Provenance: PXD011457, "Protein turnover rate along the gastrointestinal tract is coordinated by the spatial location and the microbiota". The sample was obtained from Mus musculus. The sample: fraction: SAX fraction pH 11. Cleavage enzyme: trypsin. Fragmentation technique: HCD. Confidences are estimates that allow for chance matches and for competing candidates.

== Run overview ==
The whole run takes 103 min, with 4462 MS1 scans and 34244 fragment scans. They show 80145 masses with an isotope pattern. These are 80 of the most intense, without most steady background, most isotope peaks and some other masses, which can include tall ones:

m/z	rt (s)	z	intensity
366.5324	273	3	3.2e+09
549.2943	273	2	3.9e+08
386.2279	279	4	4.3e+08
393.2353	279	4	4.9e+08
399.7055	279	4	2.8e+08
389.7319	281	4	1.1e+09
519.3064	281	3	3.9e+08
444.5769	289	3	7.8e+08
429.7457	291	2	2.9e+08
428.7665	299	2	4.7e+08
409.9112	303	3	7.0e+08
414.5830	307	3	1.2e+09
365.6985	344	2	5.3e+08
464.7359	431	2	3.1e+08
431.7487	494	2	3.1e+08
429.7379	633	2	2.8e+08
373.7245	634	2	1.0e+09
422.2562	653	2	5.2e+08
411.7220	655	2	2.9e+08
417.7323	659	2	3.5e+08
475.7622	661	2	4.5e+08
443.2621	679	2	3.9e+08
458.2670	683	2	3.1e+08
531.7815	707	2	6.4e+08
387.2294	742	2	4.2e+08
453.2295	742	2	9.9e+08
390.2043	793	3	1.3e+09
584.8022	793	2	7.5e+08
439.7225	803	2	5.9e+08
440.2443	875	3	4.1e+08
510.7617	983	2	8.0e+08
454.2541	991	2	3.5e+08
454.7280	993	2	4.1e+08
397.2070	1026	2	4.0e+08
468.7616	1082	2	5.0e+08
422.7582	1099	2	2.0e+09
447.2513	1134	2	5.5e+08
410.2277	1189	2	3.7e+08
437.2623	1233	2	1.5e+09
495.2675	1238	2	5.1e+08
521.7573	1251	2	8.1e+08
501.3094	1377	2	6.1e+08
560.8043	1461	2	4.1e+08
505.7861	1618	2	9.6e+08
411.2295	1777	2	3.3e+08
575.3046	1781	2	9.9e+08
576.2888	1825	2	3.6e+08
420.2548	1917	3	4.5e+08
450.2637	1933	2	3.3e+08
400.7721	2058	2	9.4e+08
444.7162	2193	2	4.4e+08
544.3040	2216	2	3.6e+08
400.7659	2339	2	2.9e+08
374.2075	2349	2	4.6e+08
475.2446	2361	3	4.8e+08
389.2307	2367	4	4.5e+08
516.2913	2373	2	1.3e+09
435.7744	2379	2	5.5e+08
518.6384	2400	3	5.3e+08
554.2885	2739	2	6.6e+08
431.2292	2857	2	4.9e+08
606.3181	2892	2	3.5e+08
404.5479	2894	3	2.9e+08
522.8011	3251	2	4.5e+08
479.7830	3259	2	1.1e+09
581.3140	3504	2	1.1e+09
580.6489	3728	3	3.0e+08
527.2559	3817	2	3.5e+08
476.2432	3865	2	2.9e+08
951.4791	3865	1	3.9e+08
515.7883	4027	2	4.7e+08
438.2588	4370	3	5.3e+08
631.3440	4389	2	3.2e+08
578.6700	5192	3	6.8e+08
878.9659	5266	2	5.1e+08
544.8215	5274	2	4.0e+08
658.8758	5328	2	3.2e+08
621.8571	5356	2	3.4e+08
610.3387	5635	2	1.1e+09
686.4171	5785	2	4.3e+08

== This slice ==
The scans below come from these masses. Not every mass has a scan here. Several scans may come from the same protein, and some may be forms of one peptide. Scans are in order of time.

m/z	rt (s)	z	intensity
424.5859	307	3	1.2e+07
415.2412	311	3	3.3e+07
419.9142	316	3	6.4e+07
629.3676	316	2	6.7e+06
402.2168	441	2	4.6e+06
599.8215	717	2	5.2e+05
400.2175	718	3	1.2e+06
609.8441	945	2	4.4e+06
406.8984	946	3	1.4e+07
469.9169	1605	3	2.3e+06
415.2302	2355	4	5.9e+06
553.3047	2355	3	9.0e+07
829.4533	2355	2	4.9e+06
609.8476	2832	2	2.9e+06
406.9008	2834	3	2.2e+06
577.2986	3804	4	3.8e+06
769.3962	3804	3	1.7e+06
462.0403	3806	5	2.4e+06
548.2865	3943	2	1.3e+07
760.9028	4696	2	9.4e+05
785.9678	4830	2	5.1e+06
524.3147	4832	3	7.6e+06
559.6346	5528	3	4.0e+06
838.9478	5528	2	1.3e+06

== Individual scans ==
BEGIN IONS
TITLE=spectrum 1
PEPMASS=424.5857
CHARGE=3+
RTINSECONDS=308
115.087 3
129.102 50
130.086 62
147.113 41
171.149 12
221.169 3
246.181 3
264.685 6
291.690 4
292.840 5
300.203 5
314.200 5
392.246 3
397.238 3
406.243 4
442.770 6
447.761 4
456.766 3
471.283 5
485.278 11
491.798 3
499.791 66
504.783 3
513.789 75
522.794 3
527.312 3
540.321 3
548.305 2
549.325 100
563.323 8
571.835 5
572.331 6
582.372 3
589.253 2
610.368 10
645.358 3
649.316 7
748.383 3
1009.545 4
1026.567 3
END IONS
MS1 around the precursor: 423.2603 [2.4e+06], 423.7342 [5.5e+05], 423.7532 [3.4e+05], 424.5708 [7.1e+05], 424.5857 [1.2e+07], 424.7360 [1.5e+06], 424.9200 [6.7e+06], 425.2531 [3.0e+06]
Best match: AARK(+42.05)SAPSTGGVK
Match probability: 80%
Runners-up: none
Peaks accounted for:
513.789 → b11^2
130.086 → y1-NH3
129.102 → y1-H2O
147.113 → y1
485.278 → b10^2
610.368 → b6-NH3
563.323 → b12^2
314.200 → b6^2
1009.545 → b11-NH3
447.761 → b9-H2O^2
406.243 → b8^2
1026.567 → b11
115.087 → a2
246.181 → y2
645.358 → y7
397.238 → b8-H2O^2
456.766 → b9^2
504.783 → b11-H2O^2
548.305 → y6

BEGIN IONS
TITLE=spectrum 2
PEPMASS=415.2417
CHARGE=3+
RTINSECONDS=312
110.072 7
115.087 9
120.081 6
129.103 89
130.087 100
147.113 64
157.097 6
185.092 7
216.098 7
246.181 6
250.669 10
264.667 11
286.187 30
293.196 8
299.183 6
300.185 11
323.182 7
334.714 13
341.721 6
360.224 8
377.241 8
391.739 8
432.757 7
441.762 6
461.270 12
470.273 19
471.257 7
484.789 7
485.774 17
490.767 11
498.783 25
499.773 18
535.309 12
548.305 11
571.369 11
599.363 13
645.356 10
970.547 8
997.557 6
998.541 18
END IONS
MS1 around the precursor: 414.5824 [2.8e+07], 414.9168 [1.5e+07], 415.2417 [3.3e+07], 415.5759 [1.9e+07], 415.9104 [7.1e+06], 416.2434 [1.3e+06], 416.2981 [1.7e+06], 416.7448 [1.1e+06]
Best match: AARK(+14.02)SAPSTGGVK
Match probability: 80%
Runners-up: none
Peaks accounted for:
130.087 → y1-NH3
129.103 → y1-H2O
147.113 → y1
998.541 → b11
499.773 → b11^2
599.363 → b6
461.270 → y5
548.305 → y6
490.767 → b11-H2O^2
571.369 → a6
264.667 → b5^2
300.185 → b6^2
645.356 → y7
115.087 → a2
970.547 → a11
360.224 → y4
323.182 → y7^2
471.257 → b10^2
185.092 → int(PS)
216.098 → int(TGG)
246.181 → y2
157.097 → int(GV)
299.183 → b3

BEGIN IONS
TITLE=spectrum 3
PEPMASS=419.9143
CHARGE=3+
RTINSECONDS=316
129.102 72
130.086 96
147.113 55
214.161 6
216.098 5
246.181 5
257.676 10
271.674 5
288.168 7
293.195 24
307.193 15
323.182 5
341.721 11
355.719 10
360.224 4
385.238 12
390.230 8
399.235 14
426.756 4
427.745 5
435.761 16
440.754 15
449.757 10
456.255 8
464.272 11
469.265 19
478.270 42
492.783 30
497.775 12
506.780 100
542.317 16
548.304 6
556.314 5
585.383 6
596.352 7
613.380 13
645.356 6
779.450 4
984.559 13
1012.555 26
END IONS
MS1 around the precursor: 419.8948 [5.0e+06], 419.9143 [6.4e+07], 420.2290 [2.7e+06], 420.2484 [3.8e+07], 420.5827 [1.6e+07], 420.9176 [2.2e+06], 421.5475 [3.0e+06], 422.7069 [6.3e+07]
Best match: AARK(+28.03)SAPSTGGVK
Match probability: 45%
Runners-up: AAR(+28.03)KSAPSTGGVK (confidence 40%)
These differ only in where the modification sits.
Peaks accounted for (best match):
506.780 → b11^2
130.086 → y1-NH3
129.102 → y1-H2O
147.113 → y1
478.270 → b10^2
1012.555 → b11
469.265 → b10-H2O^2
307.193 → b6^2
440.754 → b9-H2O^2
399.235 → b8^2
984.559 → a11
613.380 → b6
497.775 → b11-H2O^2
355.719 → b7^2
449.757 → b9^2
390.230 → b8-H2O^2
596.352 → b6-NH3
548.304 → y6
585.383 → a6
645.356 → y7
271.674 → b5^2
246.181 → y2
216.098 → int(TGG)
556.314 → b12^2
323.182 → y7^2
779.450 → b8-H2O
360.224 → y4

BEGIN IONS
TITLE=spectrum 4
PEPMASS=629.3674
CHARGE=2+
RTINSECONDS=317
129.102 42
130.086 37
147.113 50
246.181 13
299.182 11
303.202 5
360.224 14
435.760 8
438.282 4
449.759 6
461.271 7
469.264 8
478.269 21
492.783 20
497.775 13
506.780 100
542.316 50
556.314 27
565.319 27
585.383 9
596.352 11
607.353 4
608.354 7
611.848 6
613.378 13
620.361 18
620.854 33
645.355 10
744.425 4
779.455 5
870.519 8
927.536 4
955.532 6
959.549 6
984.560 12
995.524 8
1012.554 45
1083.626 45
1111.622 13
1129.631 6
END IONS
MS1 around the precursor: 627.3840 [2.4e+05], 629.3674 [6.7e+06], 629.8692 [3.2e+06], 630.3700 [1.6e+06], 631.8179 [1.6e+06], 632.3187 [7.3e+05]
Best match: AARK(+28.03)SAPSTGGVK
Match probability: 70%
Runners-up: none
Peaks accounted for:
506.780 → b11^2
147.113 → y1
1083.626 → a12
1012.554 → b11
129.102 → y1-H2O
130.086 → y1-NH3
620.854 → p-NH3^2
556.314 → b12^2
478.269 → b10^2
620.361 → p-H2O^2
360.224 → y4
613.378 → b6
497.775 → b11-H2O^2
1111.622 → b12
246.181 → y2
984.560 → a11
596.352 → b6-NH3
299.182 → b3
645.355 → y7
585.383 → a6
469.264 → b10-H2O^2
995.524 → b11-NH3
461.271 → y5
955.532 → b10
449.759 → b9^2
959.549 → y10
303.202 → y3
779.455 → b8-H2O
438.282 → b4-NH3
927.536 → a10

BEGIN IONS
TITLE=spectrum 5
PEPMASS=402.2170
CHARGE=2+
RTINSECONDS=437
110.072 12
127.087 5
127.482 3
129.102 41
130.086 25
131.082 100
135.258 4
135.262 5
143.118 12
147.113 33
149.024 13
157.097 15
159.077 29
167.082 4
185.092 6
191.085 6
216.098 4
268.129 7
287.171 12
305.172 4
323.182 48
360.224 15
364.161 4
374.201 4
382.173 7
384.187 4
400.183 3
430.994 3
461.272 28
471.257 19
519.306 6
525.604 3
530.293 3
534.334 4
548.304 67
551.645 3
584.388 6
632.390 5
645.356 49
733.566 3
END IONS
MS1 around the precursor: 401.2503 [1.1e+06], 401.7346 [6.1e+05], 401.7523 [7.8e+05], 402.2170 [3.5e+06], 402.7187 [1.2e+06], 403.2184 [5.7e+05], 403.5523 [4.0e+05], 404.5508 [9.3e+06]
Best match: SAPSTGGVK
Match probability: 99%
Runners-up: none
Peaks accounted for:
131.082 → a2
548.304 → y6
645.356 → y7
323.182 → y7^2
129.102 → y1-H2O
147.113 → y1
159.077 → b2
461.272 → y5
130.086 → y1-NH3
157.097 → int(GV)
360.224 → y4
185.092 → int(PS)
216.098 → int(TGG)
167.082 → int(PS-H2O)
530.293 → y6-H2O
400.183 → int(PSTGG)

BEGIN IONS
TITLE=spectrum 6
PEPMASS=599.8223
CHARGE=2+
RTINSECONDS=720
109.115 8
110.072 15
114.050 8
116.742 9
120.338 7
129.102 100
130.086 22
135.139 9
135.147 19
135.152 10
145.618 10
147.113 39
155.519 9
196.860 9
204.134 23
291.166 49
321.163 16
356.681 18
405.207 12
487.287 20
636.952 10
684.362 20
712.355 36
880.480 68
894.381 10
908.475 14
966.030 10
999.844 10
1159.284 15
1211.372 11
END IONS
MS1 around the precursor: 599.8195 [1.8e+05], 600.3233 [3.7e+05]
Best match: MRPQQAPVSGK
Match probability: 99%
Runners-up: none
Peaks accounted for:
129.102 → y1-H2O
880.480 → a8
291.166 → y3
147.113 → y1
712.355 → b6
204.134 → y2
130.086 → y1-NH3
487.287 → y5
684.362 → a6
356.681 → b6^2
321.163 → b5^2
908.475 → b8
405.207 → b7^2

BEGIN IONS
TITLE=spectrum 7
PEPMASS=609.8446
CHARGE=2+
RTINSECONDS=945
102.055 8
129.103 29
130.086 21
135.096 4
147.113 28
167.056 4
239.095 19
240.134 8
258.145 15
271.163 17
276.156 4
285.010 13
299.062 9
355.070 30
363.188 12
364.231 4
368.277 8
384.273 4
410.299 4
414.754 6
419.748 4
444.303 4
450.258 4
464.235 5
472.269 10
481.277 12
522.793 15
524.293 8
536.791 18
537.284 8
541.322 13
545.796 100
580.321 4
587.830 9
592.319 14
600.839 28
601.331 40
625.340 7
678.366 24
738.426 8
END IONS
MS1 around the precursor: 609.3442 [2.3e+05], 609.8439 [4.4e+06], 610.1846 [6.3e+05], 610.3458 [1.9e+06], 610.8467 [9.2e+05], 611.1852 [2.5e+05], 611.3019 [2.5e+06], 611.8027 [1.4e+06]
Best match: RLRDTLTSEK
Match probability: 99%
Runners-up: none
Peaks accounted for:
601.331 → p-NH3^2
129.103 → y1-H2O
147.113 → y1
600.839 → p-H2O^2
678.366 → y6
130.086 → y1-NH3
536.791 → b9^2
258.145 → y2-H2O
522.793 → y9-H2O^2
541.322 → b4
363.188 → y3
472.269 → b8^2
524.293 → b4-NH3
738.426 → b6-NH3
102.055 → imm. E
625.340 → b5-NH3
464.235 → y4
276.156 → y2
419.748 → b7-H2O^2

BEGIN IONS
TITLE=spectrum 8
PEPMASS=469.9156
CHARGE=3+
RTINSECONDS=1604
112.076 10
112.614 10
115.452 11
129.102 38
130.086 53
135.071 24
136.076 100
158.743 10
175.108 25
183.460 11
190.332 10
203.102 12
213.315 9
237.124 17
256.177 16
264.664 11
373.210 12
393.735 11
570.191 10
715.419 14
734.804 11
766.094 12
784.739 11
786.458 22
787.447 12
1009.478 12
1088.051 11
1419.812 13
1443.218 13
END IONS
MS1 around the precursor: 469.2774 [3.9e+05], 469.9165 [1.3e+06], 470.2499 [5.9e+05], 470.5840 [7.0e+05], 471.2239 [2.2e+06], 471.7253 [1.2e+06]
Best match: TTYGGAAAAVRQNK
Match probability: 60%
Runners-up: none
Peaks accounted for:
136.076 → imm. Y
130.086 → y1-NH3
129.102 → y1-H2O
175.108 → a2
786.458 → y7
256.177 → int(VR)
715.419 → y6
203.102 → b2
393.735 → y7^2

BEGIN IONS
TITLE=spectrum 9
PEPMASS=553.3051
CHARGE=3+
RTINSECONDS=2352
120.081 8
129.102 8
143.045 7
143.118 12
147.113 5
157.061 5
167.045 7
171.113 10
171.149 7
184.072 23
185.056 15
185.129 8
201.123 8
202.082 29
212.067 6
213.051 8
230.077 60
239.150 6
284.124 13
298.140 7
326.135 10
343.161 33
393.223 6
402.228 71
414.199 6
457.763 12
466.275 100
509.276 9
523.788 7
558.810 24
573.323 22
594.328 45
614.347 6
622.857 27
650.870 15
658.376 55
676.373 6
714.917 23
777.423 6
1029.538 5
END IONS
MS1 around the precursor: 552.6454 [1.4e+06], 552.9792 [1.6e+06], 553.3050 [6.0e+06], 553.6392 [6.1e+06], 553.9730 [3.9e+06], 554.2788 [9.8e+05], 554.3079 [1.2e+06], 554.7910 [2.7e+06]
Best match: NDLAVVDVRTGTNRK
Match probability: 99%
Runners-up: none
Peaks accounted for:
466.275 → y8^2
230.077 → b2
658.376 → y12^2
594.328 → b6-H2O
343.161 → b3
202.082 → a2
622.857 → y11^2
714.917 → y13^2
573.323 → y10^2
457.763 → y8-NH3^2
143.118 → int(AV-CO)
326.135 → b3-NH3
171.113 → int(AV)
129.102 → y1-H2O
185.129 → int(LA)
213.051 → b2-NH3
523.788 → y9^2
212.067 → b2-H2O
676.373 → y6
614.347 → y11-NH3^2
414.199 → b4
147.113 → y1
1029.538 → y9-NH3

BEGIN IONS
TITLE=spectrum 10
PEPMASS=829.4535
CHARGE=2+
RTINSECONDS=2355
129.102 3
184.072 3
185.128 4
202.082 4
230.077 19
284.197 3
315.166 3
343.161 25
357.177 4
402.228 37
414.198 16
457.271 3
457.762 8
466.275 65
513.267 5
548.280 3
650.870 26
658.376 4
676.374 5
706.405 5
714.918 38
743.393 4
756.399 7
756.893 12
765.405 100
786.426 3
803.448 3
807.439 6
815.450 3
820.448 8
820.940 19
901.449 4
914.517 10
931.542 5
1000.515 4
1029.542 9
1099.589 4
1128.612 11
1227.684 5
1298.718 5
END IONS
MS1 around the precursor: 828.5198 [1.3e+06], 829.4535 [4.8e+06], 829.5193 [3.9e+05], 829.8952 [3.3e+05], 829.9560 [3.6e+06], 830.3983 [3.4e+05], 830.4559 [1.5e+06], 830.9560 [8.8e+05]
Same neutral mass as scan 9, at another charge and at about the same time. Shared peaks include that scan's b2, b3, b4, y6, y8^2, y12^2 and y13^2.
Best match: NDLAVVDVRTGTNRK
Match probability: 99%
Runners-up: none
Peaks accounted for:
466.275 → y8^2
714.918 → y13^2
343.161 → b3
230.077 → b2
820.940 → p-NH3^2
414.198 → b4
1128.612 → y10-NH3
914.517 → y8-NH3
1029.542 → y9-NH3
457.762 → y8-NH3^2
820.448 → p-H2O^2
756.399 → b14^2
706.405 → y13-NH3^2
1227.684 → y11-NH3
1298.718 → y12-NH3
931.542 → y8
676.374 → y6
513.267 → b5
202.082 → a2
185.128 → int(LA)
658.376 → y12^2
457.271 → y8-H2O^2
129.102 → y1-H2O
815.450 → y7-NH3
315.166 → a3
284.197 → int(LAV)

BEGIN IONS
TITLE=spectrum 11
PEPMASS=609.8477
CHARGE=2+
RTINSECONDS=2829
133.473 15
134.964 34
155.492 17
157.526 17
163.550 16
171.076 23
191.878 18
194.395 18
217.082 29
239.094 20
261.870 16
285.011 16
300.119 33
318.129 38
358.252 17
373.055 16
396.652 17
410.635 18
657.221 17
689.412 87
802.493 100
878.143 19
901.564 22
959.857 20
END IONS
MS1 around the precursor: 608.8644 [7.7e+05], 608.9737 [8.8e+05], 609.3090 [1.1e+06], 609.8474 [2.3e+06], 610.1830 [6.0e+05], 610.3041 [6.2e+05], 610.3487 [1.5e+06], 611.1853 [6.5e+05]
Best match: TDTVIILC(+57.02)RK
Match probability: 90%
Runners-up: none
Peaks accounted for:
802.493 → y6
689.412 → y5
318.129 → b3
300.119 → b3-H2O
217.082 → b2
901.564 → y7

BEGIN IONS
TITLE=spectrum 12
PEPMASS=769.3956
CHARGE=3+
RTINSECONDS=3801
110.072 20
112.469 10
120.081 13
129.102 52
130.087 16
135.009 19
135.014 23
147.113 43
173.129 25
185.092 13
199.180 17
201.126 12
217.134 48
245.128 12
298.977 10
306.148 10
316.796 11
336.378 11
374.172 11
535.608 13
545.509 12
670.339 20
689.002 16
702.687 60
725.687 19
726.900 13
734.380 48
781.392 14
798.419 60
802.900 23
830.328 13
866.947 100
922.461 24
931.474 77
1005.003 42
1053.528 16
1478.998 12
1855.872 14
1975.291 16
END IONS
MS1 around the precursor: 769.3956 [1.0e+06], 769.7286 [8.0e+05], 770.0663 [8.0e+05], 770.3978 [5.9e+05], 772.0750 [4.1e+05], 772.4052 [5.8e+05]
Best match: ISPFEHQTYC(+57.02)QRTLREIK
Match probability: 90%
Runners-up: none
Peaks accounted for:
866.947 → y13^2
931.474 → y14^2
798.419 → y12^2
702.687 → y16^3
129.102 → y1-H2O
217.134 → int(PF-CO)
734.380 → y11^2
147.113 → y1
1005.003 → y15^2
173.129 → a2
922.461 → y14-H2O^2
670.339 → y15^3
110.072 → imm. H
1053.528 → y16^2
130.087 → y1-NH3
120.081 → imm. F
185.092 → int(SP)
201.126 → b2
245.128 → int(PF)
374.172 → int(PFE)

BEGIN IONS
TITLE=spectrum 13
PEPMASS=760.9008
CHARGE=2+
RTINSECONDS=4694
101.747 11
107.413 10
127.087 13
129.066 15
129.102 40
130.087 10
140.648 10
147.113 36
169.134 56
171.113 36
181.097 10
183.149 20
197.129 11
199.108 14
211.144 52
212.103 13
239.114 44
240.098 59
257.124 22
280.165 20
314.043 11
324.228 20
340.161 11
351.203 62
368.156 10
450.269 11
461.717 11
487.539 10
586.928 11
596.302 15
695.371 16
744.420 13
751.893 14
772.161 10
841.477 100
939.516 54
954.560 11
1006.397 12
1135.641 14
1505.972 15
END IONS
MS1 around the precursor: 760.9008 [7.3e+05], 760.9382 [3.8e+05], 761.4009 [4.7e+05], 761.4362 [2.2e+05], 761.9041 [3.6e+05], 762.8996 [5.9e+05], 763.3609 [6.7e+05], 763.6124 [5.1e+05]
Best match: QQEPVTSTSLVFGK
Match probability: 90%
Runners-up: none
Peaks accounted for:
351.203 → y3
240.098 → b2-NH3
939.516 → y9
239.114 → b2-H2O
129.102 → y1-H2O
147.113 → y1
257.124 → b2
751.893 → p-H2O^2
1135.641 → y11
450.269 → y4
368.156 → b3-H2O
130.087 → y1-NH3

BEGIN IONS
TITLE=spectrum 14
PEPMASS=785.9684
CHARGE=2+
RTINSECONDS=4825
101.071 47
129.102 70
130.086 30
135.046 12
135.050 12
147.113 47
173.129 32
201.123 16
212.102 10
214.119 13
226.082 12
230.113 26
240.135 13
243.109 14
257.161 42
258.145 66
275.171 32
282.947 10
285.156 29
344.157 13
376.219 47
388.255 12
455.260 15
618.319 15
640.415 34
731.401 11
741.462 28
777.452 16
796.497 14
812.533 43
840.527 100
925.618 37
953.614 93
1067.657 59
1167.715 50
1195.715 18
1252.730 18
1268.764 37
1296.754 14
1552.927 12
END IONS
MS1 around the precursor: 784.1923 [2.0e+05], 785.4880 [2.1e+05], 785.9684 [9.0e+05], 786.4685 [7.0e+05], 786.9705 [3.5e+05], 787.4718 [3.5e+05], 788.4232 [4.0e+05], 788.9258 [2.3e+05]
Best match: SIARVLTVINQTQK
Match probability: 99%
Runners-up: none
Peaks accounted for:
840.527 → b8
953.614 → b9
129.102 → y1-H2O
258.145 → y2-NH3
1067.657 → b10
1167.715 → a11
147.113 → y1
101.071 → imm. Q
376.219 → y3
812.533 → a8
257.161 → y2-H2O
925.618 → a9
1268.764 → a12
640.415 → b6
275.171 → y2
173.129 → a2
130.086 → y1-NH3
741.462 → b7
230.113 → int(QT)
1195.715 → b11
201.123 → b2
777.452 → p-NH3^2
455.260 → int(VINQ)
618.319 → y5
243.109 → int(NQ)
1296.754 → b12
344.157 → int(NQT)
731.401 → y6
212.102 → int(QT-H2O)

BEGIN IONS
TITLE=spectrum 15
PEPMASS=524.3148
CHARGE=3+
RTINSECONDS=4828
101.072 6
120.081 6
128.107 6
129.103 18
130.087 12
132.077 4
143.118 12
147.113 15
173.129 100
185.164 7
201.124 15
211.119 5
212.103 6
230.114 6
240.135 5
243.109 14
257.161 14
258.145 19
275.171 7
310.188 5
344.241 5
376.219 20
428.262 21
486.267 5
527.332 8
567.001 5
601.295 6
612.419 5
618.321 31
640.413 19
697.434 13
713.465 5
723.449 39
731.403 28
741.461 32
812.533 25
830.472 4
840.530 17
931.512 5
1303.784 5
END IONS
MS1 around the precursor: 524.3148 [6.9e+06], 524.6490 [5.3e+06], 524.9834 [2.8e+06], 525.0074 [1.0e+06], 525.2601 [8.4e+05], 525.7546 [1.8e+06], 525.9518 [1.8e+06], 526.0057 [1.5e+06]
Same neutral mass as scan 14, at another charge and at about the same time. Shared peaks include that scan's b6, b7, b8, y1, y2, y3, y5 and y6.
Best match: SIARVLTVINQTQK
Match probability: 99%
Runners-up: none
Peaks accounted for:
173.129 → a2
723.449 → b7-H2O
741.461 → b7
618.321 → y5
731.403 → y6
812.533 → a8
428.262 → b4
376.219 → y3
258.145 → y2-NH3
640.413 → b6
129.103 → y1-H2O
840.530 → b8
147.113 → y1
201.124 → b2
243.109 → int(NQ)
257.161 → y2-H2O
130.087 → y1-NH3
527.332 → b5
275.171 → y2
601.295 → y5-NH3
101.072 → imm. Q
212.103 → int(QT-H2O)
230.114 → int(QT)
612.419 → a6
486.267 → y4-H2O
931.512 → y8
713.465 → a7
830.472 → y7

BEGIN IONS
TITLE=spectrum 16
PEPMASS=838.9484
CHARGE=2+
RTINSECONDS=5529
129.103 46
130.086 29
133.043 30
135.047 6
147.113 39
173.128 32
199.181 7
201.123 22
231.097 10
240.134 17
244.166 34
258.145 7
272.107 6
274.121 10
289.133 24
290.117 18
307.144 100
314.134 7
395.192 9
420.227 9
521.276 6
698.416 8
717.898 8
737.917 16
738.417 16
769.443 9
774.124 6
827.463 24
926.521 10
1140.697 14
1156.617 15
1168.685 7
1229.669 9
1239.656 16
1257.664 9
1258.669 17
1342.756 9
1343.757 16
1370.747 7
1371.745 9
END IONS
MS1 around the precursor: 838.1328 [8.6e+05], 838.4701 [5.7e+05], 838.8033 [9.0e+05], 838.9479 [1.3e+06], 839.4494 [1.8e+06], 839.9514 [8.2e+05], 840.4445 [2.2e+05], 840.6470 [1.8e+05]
Best match: SDLRLIEVTETIC(+57.02)K
Match probability: 99%
Runners-up: none
Peaks accounted for:
307.144 → y2
129.103 → y1-H2O
147.113 → y1
173.128 → int(VT-CO)
133.043 → imm. C(cam)
130.086 → y1-NH3
289.133 → y2-H2O
827.463 → b7
201.123 → int(VT)
290.117 → y2-NH3
1239.656 → b11-H2O
738.417 → y12^2 isotope
737.917 → y12^2
1156.617 → b10
274.121 → int(IC(+57.02))
926.521 → b8
231.097 → int(TE)
1229.669 → a11
420.227 → y3
1342.756 → a12
1371.745 → b12 isotope
1257.664 → b11
698.416 → b6
1370.747 → b12
521.276 → y4

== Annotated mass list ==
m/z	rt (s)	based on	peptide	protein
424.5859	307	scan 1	AARK(+42.05)SAPSTGGVK (uncertain)	H3-3a, if the peptide is right
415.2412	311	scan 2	AARK(+14.02)SAPSTGGVK (uncertain)	H3-3a, if the peptide is right
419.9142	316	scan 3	AARK(+28.03)SAPSTGGVK (site uncertain)	H3-3a
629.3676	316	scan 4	AARK(+28.03)SAPSTGGVK (uncertain)	H3-3a, if the peptide is right
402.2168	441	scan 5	SAPSTGGVK	H3-3a (or a close relative)
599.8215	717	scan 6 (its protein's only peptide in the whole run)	MRPQQAPVSGK	Golga7 (rests on one peptide)
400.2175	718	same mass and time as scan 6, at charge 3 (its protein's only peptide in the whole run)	MRPQQAPVSGK	Golga7 (rests on one peptide)
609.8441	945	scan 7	RLRDTLTSEK	Cacybp
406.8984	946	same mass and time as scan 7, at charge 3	RLRDTLTSEK	Cacybp
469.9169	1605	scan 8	TTYGGAAAAVRQNK (uncertain)	Nup153, if the peptide is right
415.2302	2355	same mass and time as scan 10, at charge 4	NDLAVVDVRTGTNRK	Ncl
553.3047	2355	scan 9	NDLAVVDVRTGTNRK	Ncl
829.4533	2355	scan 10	NDLAVVDVRTGTNRK	Ncl
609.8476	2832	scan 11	TDTVIILC(+57.02)RK	Cacybp
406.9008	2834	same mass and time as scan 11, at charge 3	TDTVIILC(+57.02)RK	Cacybp
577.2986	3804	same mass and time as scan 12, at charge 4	ISPFEHQTYC(+57.02)QRTLREIK	Mapk1
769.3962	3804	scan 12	ISPFEHQTYC(+57.02)QRTLREIK	Mapk1
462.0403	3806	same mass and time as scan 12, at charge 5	ISPFEHQTYC(+57.02)QRTLREIK	Mapk1
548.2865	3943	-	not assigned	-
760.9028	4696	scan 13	QQEPVTSTSLVFGK	Nup153
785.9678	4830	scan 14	SIARVLTVINQTQK	Rpl35
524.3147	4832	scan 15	SIARVLTVINQTQK	Rpl35
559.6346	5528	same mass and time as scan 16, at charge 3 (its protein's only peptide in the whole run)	SDLRLIEVTETIC(+57.02)K	Cnpy3 (rests on one peptide)
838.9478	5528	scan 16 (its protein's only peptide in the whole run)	SDLRLIEVTETIC(+57.02)K	Cnpy3 (rests on one peptide)

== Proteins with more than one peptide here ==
- Scans 3 and 5: 2 peptides of Histone H3.3 (H3-3a, P84244). These scans cover residues 25-37 of its 136 residues. 1 of the peptides could also come from a close relative. Scans 1, 2 and 4 may belong here too.
- Scans 7 and 11: 2 peptides of Calcyclin-binding protein (Cacybp, Q9CXW3). These scans cover residues 26-35 and 148-157 of its 229 residues.